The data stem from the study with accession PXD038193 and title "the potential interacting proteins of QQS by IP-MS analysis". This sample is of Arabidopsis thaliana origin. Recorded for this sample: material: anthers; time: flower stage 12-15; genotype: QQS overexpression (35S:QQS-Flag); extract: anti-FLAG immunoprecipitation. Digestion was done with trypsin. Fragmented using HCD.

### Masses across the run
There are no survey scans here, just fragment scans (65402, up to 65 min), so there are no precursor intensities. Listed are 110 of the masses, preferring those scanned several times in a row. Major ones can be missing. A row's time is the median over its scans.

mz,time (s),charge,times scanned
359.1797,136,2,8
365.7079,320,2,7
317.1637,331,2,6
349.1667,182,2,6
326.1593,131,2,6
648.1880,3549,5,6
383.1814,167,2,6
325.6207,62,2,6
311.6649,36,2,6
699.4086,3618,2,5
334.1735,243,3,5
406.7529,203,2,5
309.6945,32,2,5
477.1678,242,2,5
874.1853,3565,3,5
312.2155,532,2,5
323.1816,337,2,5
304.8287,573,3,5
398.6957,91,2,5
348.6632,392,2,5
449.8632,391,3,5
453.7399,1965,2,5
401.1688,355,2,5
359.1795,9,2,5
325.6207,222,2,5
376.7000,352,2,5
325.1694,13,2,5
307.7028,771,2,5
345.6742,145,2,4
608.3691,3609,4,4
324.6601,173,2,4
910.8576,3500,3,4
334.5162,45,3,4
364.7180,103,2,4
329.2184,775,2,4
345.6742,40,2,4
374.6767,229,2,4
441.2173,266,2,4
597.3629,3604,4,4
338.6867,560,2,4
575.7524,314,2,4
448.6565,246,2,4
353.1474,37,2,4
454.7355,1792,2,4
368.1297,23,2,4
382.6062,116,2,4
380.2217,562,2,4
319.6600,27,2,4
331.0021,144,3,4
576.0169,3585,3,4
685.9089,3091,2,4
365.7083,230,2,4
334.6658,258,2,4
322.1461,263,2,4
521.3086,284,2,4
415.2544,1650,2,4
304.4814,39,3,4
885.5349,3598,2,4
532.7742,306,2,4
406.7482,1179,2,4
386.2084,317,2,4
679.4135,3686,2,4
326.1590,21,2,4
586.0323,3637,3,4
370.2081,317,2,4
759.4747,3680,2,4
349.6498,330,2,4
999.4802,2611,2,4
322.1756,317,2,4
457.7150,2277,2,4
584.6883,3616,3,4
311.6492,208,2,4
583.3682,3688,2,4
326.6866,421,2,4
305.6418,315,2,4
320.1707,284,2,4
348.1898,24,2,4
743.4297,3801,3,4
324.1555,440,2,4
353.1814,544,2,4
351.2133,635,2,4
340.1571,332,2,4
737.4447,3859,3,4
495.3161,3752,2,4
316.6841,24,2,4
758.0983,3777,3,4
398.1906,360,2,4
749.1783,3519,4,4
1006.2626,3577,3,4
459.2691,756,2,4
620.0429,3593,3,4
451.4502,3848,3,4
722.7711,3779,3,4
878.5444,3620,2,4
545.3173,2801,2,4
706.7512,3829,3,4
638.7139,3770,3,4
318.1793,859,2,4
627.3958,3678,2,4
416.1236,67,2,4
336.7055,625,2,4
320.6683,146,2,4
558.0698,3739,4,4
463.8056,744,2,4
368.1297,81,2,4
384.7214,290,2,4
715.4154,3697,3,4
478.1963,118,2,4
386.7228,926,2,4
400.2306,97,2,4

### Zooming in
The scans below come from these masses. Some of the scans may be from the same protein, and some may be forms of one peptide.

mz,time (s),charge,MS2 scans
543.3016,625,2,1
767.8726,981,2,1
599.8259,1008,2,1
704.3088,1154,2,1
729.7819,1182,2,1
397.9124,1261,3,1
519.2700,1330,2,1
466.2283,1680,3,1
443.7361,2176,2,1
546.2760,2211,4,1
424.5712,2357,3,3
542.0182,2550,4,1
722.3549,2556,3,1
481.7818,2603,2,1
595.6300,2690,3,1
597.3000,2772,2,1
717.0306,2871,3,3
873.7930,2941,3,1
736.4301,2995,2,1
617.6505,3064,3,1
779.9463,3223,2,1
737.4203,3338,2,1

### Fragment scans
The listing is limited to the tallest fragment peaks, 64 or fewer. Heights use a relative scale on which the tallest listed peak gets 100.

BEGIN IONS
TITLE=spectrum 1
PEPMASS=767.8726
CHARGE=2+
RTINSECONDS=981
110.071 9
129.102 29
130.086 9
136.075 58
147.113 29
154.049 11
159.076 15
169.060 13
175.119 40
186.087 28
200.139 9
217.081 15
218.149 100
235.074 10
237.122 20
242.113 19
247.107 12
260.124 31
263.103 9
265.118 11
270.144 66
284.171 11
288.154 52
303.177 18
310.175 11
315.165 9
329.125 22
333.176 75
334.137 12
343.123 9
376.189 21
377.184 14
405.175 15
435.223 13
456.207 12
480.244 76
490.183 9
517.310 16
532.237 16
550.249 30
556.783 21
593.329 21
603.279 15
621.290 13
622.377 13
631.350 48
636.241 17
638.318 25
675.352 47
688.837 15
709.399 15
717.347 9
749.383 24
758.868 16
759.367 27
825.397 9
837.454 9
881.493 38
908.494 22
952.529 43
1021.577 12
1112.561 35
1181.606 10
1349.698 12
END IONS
Top hit: TGTYC[Carbamidomethyl]AIHNTIQR 99%
What each peak is:
ion	m/z
y1	175.119
y2	303.177
y4	517.310
y5	631.350
y7	881.493
y8	952.529
y9	1112.561
y9++	556.783
y10++	638.318
y11++	688.837
y12++	717.347
b2	159.076
b3	260.124
b3-H2O	242.113
b4-H2O	405.175
b6-H2O	636.241
parent-H2O++	758.868
parent-NH3++	759.367
H immonium	110.071
Y immonium	136.075

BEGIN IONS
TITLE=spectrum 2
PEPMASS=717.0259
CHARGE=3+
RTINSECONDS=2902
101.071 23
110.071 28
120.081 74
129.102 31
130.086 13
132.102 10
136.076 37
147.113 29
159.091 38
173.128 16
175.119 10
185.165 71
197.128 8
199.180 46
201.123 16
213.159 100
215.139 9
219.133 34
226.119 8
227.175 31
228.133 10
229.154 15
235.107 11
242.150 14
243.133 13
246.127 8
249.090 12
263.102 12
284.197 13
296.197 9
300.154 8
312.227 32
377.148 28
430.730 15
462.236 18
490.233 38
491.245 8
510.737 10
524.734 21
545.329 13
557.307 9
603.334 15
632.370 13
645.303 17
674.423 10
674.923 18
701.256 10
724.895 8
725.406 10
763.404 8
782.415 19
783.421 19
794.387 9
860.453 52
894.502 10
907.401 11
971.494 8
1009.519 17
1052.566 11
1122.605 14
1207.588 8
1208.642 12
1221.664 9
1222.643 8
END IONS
Top hit: FDWDHPLHLQPMSPTTVK 90%
What each peak is:
ion	m/z
y1	147.113
y5	545.329
y7	763.404
y8	860.453
y8++	430.730
y13++	724.895
b2	263.102
b8++	524.734
b10++	645.303
y1-H2O	129.102
y1-NH3	130.086
y2-NH3	229.154
y9-NH3	971.494
a2	235.107
PTT internal	300.154
Q immonium	101.071
H immonium	110.071
F immonium	120.081
W immonium	159.091

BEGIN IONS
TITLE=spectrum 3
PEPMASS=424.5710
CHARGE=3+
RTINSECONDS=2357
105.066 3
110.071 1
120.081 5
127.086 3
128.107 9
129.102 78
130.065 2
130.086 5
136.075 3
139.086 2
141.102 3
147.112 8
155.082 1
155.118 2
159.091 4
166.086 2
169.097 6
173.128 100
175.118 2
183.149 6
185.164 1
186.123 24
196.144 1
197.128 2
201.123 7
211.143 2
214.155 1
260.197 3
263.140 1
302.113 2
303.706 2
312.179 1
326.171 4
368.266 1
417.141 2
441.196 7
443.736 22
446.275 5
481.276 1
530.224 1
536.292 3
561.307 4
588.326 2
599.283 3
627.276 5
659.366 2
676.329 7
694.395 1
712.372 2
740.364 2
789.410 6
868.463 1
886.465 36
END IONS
Top hit: SIGKPLDDWLK 99%
What each peak is:
ion	m/z
y1	147.112
y2	260.197
y3	446.275
y4	561.307
y5	676.329
y6	789.410
y7	886.465
y7++	443.736
y9++	536.292
b2	201.123
y1-H2O	129.102
y1-NH3	130.086
a2	173.128
PL-CO internal	183.149
GK internal	186.123
PL internal	211.143
DW internal	302.113
PLD internal	326.171
DDW internal	417.141
PLDD internal	441.196
LDDW internal	530.224
PLDDW internal	627.276
PLDDWL internal	740.364
W immonium	159.091

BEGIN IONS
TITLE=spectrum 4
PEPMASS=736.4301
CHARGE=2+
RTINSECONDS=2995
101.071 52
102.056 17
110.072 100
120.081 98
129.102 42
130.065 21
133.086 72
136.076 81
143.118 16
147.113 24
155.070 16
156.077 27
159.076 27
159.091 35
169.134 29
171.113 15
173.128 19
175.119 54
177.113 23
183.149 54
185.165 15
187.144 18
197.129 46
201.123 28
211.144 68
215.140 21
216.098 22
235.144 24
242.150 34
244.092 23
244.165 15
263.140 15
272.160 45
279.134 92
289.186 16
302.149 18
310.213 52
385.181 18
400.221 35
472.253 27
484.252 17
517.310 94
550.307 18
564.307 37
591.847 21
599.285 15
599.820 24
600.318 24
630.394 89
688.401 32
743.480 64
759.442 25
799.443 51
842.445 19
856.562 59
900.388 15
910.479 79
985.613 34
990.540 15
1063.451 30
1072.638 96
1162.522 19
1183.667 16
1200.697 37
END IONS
Top hit: TGIQSELILGTIAR 99%
What each peak is:
ion	m/z
y1	175.119
y5	517.310
y6	630.394
y7	743.480
y8	856.562
y9	985.613
y10	1072.638
y11	1200.697
b2	159.076
b3	272.160
b4	400.221
y11-NH3	1183.667
y11-H2O++	591.847
a3	244.165
Q immonium	101.071
E immonium	102.056

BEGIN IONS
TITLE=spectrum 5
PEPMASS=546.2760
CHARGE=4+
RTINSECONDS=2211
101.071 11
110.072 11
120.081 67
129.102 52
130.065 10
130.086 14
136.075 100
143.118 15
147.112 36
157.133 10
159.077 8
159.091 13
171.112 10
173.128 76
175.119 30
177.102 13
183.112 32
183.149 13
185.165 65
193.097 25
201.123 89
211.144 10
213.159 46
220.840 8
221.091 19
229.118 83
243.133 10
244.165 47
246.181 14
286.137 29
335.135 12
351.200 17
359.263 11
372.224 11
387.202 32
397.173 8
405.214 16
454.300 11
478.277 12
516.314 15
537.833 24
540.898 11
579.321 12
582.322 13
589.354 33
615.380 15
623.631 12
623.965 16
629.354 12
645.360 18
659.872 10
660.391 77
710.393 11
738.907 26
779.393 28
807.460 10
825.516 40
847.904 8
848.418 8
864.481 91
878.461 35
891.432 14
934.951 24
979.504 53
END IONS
Top hit: LSLSSDQLNHC[Carbamidomethyl]HQALGVFR 90%
What each peak is:
ion	m/z
y1	175.119
y4	478.277
y14++	847.904
y15++	891.432
y16++	934.951
y16+++	623.631
b2	201.123
y6-NH3	645.360
b2-H2O	183.112
a2	173.128
Q immonium	101.071
H immonium	110.072
F immonium	120.081
y16+++ 13C	623.965

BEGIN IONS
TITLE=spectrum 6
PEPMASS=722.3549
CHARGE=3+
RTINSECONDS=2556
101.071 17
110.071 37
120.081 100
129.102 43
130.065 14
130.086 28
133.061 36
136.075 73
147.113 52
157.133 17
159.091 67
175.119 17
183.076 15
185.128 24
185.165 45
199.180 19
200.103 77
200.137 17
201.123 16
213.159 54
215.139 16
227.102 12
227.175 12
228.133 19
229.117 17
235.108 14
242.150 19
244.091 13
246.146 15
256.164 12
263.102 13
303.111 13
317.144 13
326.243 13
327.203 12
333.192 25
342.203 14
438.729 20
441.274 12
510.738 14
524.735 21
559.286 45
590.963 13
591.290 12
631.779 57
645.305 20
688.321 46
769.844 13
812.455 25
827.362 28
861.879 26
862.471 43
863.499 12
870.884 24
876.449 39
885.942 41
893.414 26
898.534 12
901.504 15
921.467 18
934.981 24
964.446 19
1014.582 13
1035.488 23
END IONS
Against scan 2, this peptide measures about 15.99 Da heavier. Shared peaks include scan 2's b2, b8++, b10++ and y1. Shifted by that mass, divided by the ion's charge: that scan's y8 to 876.449, y8++ to 438.729.
Top hit: FDWDHPLHLQPM[Oxidation]SPTTVK 60%
What each peak is:
ion	m/z
y1	147.113
y8	876.449
y8++	438.729
b2	263.102
b8++	524.735
b10++	645.305
y1-H2O	129.102
y1-NH3	130.086
y8-CH4SO	812.455
a2	235.108
Q immonium	101.071
H immonium	110.071
F immonium	120.081
W immonium	159.091

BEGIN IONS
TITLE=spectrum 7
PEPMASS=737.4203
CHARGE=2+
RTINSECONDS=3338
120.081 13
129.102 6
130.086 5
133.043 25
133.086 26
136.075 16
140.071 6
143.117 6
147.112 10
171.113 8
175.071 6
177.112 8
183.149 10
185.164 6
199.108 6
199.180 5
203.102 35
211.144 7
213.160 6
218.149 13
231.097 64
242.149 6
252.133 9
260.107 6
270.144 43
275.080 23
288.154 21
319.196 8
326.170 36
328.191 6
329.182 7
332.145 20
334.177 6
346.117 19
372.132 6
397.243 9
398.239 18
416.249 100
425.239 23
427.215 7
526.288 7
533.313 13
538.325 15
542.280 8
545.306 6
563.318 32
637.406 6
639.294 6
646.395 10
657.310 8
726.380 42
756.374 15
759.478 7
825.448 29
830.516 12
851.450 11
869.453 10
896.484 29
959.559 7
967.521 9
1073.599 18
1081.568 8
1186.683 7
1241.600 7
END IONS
Top hit: SSLLNEALIC[Carbamidomethyl]LLK 99%
What each peak is:
ion	m/z
y1	147.112
y4	533.313
y5	646.395
y6	759.478
y7	830.516
y8	959.559
y9	1073.599
y10	1186.683
b2	175.071
b3	288.154
y1-H2O	129.102
y1-NH3	130.086
b3-H2O	270.144
C(cam) immonium	133.043

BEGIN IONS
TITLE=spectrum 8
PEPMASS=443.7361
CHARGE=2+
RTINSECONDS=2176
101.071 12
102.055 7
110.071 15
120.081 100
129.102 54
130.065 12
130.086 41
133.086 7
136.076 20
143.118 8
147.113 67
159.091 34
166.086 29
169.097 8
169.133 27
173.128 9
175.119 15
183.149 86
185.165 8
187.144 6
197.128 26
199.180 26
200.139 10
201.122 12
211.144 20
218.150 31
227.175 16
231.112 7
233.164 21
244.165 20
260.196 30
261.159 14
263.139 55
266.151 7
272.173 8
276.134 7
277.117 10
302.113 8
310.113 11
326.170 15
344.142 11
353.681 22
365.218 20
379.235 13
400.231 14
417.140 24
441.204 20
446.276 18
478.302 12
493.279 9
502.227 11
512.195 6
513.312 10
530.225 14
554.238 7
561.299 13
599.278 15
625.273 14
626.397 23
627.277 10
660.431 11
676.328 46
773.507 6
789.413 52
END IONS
Relative to scan 3, this peptide measures about 385.23 Da lighter. Shared peaks include that scan's y1, y2, y3, y4, y5 and y6.
Top hit: PLDDWLK 99%
What each peak is:
ion	m/z
y1	147.113
y2	260.196
y3	446.276
y4	561.299
y5	676.328
y6	789.413
b2	211.144
b3	326.170
b5	627.277
y1-H2O	129.102
y1-NH3	130.086
a2	183.149
a5	599.278
LDD internal	344.142
DDW internal	417.140
LDDW internal	530.225
W immonium	159.091

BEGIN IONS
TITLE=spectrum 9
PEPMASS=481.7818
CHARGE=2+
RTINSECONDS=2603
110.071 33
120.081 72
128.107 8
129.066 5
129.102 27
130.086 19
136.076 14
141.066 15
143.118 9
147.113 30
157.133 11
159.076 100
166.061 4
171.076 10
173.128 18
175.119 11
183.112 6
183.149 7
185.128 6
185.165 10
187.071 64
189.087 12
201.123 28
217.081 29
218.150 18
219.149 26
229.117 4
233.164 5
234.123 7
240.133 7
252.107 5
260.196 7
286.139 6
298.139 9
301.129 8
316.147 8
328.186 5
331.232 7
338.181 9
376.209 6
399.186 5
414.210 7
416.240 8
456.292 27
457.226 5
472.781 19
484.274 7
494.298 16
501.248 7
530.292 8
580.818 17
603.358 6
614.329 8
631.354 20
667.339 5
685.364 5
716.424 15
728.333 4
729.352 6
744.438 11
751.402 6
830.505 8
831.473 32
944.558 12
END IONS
Top hit: FVDVLELK 90%
What each peak is:
ion	m/z
y1	147.113
y2	260.196
y6	716.424
y1-H2O	129.102
y1-NH3	130.086
b6-H2O	685.364
a2	219.149
parent-H2O++	472.781
DVL internal	328.186
DVLE internal	457.226
F immonium	120.081
Further peaks fit a co-eluting peptide: DAVTDLSLHYLAK, charge 3, m/z 482.59; its peaks: b2 187.071, y2 218.150, b3 286.139, y3 331.232, y4 494.298, y5 631.354, y6 744.438, y7 831.473, y8 944.558

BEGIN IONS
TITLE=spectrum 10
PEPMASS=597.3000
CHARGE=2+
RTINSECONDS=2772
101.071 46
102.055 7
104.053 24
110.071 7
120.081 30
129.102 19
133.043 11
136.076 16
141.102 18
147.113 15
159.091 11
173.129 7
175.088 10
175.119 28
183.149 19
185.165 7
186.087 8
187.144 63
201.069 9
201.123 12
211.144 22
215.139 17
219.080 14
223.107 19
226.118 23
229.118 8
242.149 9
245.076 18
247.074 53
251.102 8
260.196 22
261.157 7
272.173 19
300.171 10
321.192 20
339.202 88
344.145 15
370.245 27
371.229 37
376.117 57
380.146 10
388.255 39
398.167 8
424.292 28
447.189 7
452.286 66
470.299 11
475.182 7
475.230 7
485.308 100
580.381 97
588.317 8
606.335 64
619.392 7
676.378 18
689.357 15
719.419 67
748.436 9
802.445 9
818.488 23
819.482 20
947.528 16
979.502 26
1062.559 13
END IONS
Top hit: MDEVIGNFLR 99%
What each peak is:
ion	m/z
y1	175.119
y5	606.335
y6	719.419
y7	818.488
y8	947.528
y9	1062.559
b2	247.074
b3	376.117
b4	475.182
a2	219.080
a4	447.189
DEV internal	344.145
E immonium	102.055
M immonium	104.053
F immonium	120.081

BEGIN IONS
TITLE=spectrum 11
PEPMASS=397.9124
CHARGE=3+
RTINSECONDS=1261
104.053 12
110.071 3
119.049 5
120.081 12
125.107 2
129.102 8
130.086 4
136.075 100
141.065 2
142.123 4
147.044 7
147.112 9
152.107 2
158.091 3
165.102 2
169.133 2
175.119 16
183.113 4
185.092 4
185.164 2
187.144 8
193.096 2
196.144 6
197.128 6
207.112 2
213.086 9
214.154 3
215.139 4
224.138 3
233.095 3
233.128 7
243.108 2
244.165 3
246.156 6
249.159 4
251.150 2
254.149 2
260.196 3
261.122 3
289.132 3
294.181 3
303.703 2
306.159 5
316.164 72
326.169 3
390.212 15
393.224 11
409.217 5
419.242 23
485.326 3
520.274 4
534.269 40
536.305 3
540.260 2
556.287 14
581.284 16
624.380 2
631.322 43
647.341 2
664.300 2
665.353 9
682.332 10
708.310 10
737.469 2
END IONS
Top hit: LNQVLVQHIK 90%
What each peak is:
ion	m/z
y1	147.112
y2	260.196
y5	624.380
y6	737.469
y1-H2O	129.102
y1-NH3	130.086
H immonium	110.071

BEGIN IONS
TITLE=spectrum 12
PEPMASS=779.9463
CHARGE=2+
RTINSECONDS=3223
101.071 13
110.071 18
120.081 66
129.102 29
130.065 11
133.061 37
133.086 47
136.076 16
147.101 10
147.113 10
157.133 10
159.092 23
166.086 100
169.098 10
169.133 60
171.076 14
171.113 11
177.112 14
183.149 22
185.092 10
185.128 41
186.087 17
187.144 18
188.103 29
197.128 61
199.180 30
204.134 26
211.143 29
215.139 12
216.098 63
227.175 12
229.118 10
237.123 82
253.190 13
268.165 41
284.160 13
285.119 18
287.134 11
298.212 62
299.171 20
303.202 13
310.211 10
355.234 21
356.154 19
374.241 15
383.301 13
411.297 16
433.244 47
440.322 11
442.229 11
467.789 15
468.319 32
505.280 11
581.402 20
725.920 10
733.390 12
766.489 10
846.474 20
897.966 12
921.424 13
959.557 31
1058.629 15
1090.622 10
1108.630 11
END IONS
Top hit: IALIGLGQSVSSPVAF 99%
What each peak is:
ion	m/z
y1	166.086
y2	237.123
y4	433.244
b2	185.128
b3	298.212
b4	411.297
b5	468.319
b6	581.402
b8	766.489
b12-H2O	1108.630
a2	157.133
a4	383.301
a5	440.322
PVA internal	268.165
SPV internal	284.160
LGQ internal	299.171
ALIG internal	355.234
Q immonium	101.071
F immonium	120.081

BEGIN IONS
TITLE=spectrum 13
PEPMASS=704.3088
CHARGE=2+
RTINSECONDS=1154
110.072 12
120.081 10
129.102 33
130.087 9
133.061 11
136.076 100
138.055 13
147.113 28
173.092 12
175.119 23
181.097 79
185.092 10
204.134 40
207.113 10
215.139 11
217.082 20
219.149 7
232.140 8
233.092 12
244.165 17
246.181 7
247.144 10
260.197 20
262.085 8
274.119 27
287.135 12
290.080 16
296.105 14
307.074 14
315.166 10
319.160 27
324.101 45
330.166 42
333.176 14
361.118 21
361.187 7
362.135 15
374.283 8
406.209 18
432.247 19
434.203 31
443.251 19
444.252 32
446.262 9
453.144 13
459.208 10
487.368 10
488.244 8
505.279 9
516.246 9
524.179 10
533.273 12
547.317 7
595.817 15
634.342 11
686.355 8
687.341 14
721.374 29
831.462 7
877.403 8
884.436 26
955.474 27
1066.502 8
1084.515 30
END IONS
Top hit: YC[Carbamidomethyl]EAYSSTLEGK 99%
What each peak is:
ion	m/z
y1	147.113
y2	204.134
y3	333.176
y4	446.262
y6	634.342
y7	721.374
y7++	361.187
y8	884.436
y9	955.474
y10	1084.515
b2	324.101
b3	453.144
b4	524.179
y1-H2O	129.102
y1-NH3	130.087
y3-H2O	315.166
y10-H2O	1066.502
a2	296.105
C[Carbamidomethyl]EA internal	361.118
Y immonium	136.076

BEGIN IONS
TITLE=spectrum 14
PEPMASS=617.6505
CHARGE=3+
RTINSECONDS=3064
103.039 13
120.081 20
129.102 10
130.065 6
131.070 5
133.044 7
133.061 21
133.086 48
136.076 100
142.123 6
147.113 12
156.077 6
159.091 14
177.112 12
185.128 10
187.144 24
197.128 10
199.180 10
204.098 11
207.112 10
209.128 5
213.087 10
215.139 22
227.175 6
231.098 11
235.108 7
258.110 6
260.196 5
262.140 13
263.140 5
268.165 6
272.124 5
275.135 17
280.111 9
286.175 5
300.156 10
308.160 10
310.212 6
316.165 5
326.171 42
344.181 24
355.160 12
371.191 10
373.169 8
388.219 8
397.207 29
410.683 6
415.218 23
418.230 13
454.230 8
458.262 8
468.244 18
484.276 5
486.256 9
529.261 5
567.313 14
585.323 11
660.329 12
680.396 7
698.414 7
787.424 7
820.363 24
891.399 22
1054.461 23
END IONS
Top hit: LTLADALVYAC[Carbamidomethyl]NQGVDK 99%
What each peak is:
ion	m/z
y1	147.113
y2	262.140
y4	418.230
y6	660.329
y7	820.363
y7++	410.683
y8	891.399
y9	1054.461
b2	215.139
b6	585.323
b7	698.414
y1-H2O	129.102
y3-NH3	344.181
y5-NH3	529.261
b2-H2O	197.128
b3-H2O	310.212
b6-H2O	567.313
b7-H2O	680.396
a2	187.144
LA internal	185.128
YA-CO internal	207.112
YA internal	235.108
ADA internal	258.110
VY internal	263.140
TLA-H2O internal	268.165
GVD internal	272.124
TLA internal	286.175
LAD internal	300.156
LADA internal	371.191
C(cam) immonium	133.044
Y immonium	136.076

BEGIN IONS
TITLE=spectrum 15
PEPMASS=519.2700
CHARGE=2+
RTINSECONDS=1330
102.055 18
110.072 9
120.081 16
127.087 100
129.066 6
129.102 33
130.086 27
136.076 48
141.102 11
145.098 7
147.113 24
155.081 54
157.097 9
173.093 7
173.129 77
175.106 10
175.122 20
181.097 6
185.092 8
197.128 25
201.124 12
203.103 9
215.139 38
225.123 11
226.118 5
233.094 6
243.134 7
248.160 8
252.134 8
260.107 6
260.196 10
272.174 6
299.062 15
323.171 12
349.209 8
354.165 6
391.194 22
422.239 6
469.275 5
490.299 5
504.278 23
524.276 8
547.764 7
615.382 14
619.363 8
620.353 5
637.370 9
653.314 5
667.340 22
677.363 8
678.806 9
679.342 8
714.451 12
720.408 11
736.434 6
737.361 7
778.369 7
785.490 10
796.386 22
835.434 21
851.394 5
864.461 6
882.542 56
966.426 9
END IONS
Top hit: TTDTSLMLR 90%
What each peak is:
ion	m/z
y1	175.122
y5	619.363
y6	720.408
y7	835.434
b2	203.103
b2-H2O	185.092
a2	175.106

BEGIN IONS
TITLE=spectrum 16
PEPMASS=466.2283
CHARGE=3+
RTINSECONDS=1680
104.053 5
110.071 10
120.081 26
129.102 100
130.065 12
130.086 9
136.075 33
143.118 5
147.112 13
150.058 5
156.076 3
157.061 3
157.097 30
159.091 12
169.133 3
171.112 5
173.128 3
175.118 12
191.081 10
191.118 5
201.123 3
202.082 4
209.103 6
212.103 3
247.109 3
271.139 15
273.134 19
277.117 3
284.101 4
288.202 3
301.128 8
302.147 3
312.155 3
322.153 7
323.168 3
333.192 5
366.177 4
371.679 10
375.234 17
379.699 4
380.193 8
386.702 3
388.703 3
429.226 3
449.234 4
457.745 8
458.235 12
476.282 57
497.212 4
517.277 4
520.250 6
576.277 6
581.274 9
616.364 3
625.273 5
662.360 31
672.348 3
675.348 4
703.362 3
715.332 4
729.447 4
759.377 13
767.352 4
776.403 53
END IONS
Top hit: HIDMAGPVWNEK 80%
What each peak is:
ion	m/z
y1	147.112
y4	576.277
y5	675.348
y6++	386.702
b3	366.177
b4	497.212
b6	625.273
y1-H2O	129.102
y1-NH3	130.086
M immonium	104.053
H immonium	110.071
W immonium	159.091

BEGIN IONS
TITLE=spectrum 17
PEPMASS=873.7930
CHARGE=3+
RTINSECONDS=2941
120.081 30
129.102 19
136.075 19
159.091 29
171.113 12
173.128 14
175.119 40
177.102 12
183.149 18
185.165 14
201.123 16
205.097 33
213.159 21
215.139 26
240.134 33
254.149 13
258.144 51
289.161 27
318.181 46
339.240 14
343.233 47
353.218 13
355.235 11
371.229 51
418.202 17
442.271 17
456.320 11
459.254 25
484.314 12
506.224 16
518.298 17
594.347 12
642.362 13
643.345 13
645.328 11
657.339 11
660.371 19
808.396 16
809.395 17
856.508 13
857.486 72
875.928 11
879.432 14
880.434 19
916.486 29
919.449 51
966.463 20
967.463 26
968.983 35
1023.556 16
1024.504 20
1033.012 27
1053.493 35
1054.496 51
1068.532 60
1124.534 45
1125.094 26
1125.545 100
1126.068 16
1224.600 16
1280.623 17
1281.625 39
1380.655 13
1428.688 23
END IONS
Top hit: LSGLLAQVSSEEDFTGKPGQSTVLR 90%
What each peak is:
ion	m/z
y1	175.119
y8	857.486
y16++	875.928
y17++	919.449
y18++	968.983
y19++	1033.012
y20++	1068.532
b2	201.123
b3	258.144
b4	371.229
b5	484.314
y19-NH3++	1024.504
b3-H2O	240.134
b4-H2O	353.218
a2	173.128
a4	343.233
a5	456.320
GLLA internal	355.235
F immonium	120.081

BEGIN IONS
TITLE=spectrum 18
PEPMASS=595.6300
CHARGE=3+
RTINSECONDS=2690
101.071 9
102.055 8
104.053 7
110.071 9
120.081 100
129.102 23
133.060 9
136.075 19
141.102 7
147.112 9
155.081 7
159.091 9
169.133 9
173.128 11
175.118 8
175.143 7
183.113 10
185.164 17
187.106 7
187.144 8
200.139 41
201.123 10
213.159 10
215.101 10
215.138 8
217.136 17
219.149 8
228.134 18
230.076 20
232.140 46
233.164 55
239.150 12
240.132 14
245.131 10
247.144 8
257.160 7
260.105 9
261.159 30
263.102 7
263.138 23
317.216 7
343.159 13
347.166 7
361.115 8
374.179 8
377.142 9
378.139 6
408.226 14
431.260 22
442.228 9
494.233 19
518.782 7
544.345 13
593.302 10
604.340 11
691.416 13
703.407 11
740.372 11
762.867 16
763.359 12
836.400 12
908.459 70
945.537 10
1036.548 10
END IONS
Top hit: IFDNMQKPAFVFDGR 99%
What each peak is:
ion	m/z
y1	175.118
y2	232.140
y3	347.166
y4	494.233
y5	593.302
y6	740.372
y8	908.459
y9	1036.548
y9++	518.782
y13++	762.867
y14++	836.400
b2	261.159
a2	233.164
FV-CO internal	219.149
DN internal	230.076
FV internal	247.144
QK internal	257.160
MQ internal	260.105
FD internal	263.102
DNM internal	361.115
FDN internal	377.142
Q immonium	101.071
M immonium	104.053
F immonium	120.081

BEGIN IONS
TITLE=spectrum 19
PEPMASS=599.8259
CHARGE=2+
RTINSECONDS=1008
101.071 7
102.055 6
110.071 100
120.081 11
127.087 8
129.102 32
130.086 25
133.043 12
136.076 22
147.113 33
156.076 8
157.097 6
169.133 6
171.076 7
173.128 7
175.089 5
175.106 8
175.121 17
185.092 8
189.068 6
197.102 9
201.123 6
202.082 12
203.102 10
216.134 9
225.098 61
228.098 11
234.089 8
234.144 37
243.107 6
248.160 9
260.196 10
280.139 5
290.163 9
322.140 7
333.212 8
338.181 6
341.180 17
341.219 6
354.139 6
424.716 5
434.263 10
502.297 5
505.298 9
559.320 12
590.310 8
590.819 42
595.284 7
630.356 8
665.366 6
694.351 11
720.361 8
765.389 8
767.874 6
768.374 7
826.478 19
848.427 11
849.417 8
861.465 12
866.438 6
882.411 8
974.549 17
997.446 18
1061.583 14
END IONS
Top hit: HSLGEAVATVSK 99%
What each peak is:
ion	m/z
y1	147.113
y2	234.144
y3	333.212
y4	434.263
y5	505.298
y9	861.465
y10	974.549
y11	1061.583
b2	225.098
b3	338.181
b6	595.284
b7	694.351
b8	765.389
b9	866.438
y1-H2O	129.102
y1-NH3	130.086
y2-H2O	216.134
b9-H2O	848.427
b9-H2O++	424.716
a2	197.102
parent-H2O++	590.819
SL-CO internal	173.128
SL internal	201.123
E immonium	102.055
H immonium	110.071

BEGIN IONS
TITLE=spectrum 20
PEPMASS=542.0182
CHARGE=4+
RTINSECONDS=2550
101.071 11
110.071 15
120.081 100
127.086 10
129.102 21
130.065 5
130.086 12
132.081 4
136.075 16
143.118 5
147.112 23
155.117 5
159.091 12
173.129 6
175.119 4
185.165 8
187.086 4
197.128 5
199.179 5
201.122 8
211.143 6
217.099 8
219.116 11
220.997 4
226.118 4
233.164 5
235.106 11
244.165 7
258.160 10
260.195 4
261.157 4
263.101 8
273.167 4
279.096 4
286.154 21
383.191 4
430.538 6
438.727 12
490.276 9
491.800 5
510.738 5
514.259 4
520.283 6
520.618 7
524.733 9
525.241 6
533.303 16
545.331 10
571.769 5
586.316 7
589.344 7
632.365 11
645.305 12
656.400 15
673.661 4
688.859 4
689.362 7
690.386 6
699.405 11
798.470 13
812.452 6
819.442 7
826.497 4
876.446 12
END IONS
Compared with scan 2, the neutral mass is about 15.99 Da heavier. The peaks in common include scan 2's b2, b8++, b10++, y1 and y5. Shifted by that mass, divided by the ion's charge: that scan's y8 to 876.446, y8++ to 438.727.
Top hit: FDWDHPLHLQPM[Oxidation]SPTTVK 90%
What each peak is:
ion	m/z
y1	147.112
y5	545.331
y5++	273.167
y6	632.365
y8	876.446
y8++	438.727
b2	263.101
b8++	524.733
b10++	645.305
b10+++	430.538
y1-H2O	129.102
y1-NH3	130.086
y8-CH4SO	812.452
a2	235.106
TV-CO internal	173.129
TV internal	201.122
PL internal	211.143
QP internal	226.118
PLHLQ internal	589.344
Q immonium	101.071
H immonium	110.071
F immonium	120.081
W immonium	159.091

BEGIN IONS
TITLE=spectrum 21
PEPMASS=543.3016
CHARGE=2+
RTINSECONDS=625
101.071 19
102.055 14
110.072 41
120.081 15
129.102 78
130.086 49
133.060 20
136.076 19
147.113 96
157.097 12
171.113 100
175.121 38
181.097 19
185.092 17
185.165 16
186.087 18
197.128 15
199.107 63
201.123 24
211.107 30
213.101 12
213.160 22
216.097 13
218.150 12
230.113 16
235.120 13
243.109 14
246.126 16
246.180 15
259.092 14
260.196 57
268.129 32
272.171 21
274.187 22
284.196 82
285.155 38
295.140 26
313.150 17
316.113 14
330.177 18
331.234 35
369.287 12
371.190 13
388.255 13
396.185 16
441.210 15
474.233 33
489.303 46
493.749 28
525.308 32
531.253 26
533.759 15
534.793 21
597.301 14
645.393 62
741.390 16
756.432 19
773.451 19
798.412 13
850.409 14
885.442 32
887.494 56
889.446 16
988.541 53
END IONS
Top hit: PTNQGVTQLK 99%
What each peak is:
ion	m/z
y1	147.113
y2	260.196
y3	388.255
y4	489.303
y6	645.393
y7	773.451
y8	887.494
y9	988.541
b2	199.107
b3	313.150
b4	441.210
b6	597.301
y1-H2O	129.102
y1-NH3	130.086
y7-NH3	756.432
b2-H2O	181.097
b3-H2O	295.140
a2	171.113
a3	285.155
GV internal	157.097
QG internal	186.087
VT internal	201.123
TN internal	216.097
TQ internal	230.113
NQ internal	243.109
Q immonium	101.071

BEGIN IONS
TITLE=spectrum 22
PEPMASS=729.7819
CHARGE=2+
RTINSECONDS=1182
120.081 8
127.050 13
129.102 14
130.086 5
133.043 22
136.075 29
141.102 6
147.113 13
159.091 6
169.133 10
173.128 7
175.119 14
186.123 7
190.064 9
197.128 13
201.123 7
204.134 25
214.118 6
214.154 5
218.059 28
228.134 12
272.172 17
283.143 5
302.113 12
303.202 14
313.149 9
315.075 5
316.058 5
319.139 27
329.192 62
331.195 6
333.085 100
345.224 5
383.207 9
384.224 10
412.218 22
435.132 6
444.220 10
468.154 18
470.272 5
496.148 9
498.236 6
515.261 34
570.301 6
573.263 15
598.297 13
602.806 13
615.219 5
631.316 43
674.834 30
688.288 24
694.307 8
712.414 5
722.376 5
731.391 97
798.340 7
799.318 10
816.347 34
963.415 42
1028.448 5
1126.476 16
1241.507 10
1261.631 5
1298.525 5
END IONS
Top hit: C[Carbamidomethyl]GDYFQDEDGPR 99%
What each peak is:
ion	m/z
y1	175.119
y2	272.172
y3	329.192
y4	444.220
y5	573.263
y6	688.288
y7	816.347
y8	963.415
y9	1126.476
y10	1241.507
y11	1298.525
b2	218.059
b3	333.085
b4	496.148
y7-H2O	798.340
y7-NH3	799.318
b3-H2O	315.075
a1	133.043
a2	190.064
a4	468.154
F immonium	120.081
Y immonium	136.075

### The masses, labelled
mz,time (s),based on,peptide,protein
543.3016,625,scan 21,PTNQGVTQLK,RPL15A (or a close relative)
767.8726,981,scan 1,TGTYC[Carbamidomethyl]AIHNTIQR,PTP1
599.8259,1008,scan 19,HSLGEAVATVSK,LAP1
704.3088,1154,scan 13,YC[Carbamidomethyl]EAYSSTLEGK,DRP3B
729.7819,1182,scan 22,C[Carbamidomethyl]GDYFQDEDGPR,PTP1
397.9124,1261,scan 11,LNQVLVQHIK,DRP3B
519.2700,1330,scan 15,TTDTSLMLR,PTP1
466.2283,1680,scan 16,HIDMAGPVWNEK (uncertain),"LAP1 (or a close relative), if the peptide is right"
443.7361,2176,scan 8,PLDDWLK,UGD2
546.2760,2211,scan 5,LSLSSDQLNHC[Carbamidomethyl]HQALGVFR,PTP1
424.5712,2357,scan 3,SIGKPLDDWLK,UGD2
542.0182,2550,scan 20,FDWDHPLHLQPM[Oxidation]SPTTVK,UGD2 (or a close relative)
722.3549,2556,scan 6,FDWDHPLHLQPM[Oxidation]SPTTVK (uncertain),"UGD2 (or a close relative), if the peptide is right"
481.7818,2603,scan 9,FVDVLELK,DUF1216 domain-containing protein (A0A654FBL0)
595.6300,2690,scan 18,IFDNMQKPAFVFDGR,UGD2 (or a close relative)
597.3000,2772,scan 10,MDEVIGNFLR,DRP3B
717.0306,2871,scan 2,FDWDHPLHLQPMSPTTVK,UGD2 (or a close relative)
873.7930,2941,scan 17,LSGLLAQVSSEEDFTGKPGQSTVLR,LAP1
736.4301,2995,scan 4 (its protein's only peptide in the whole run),TGIQSELILGTIAR,Protein arginine N-methyltransferase 2 (Q2V2U9) (rests on one peptide)
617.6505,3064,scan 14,LTLADALVYAC[Carbamidomethyl]NQGVDK,LAP1 (or a close relative)
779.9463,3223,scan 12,IALIGLGQSVSSPVAF,LAP1
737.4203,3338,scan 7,SSLLNEALIC[Carbamidomethyl]LLK,ANN4

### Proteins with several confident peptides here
- Scans 1, 5, 15 and 22: 4 peptides of Protein-tyrosine-phosphatase PTP1 (PTP1, O82656). These scans cover residues 31-49, 175-186, 200-208 and 272-284 of its 340 residues.
- Scans 2, 3, 8, 18 and 20: 4 peptides of UDP-glucose 6-dehydrogenase 2 (UGD2, Q9LIA8). These scans cover residues 381-398, 433-447 and 464-474 of its 480 residues. 2 of the peptides could also come from a close relative. Scan 6 may belong here too.
- Scans 10, 11 and 13: 3 peptides of Dynamin-related protein 3B (DRP3B, Q8LFT2). These scans cover residues 302-311, 356-367 and 477-486 of its 780 residues.
- Scans 12, 14, 17 and 19: 4 peptides of Leucine aminopeptidase 1 (LAP1, P30184). These scans cover residues 64-88, 97-124 and 378-394 of its 520 residues. 1 of the peptides could also come from a close relative. Scan 16 may belong here too.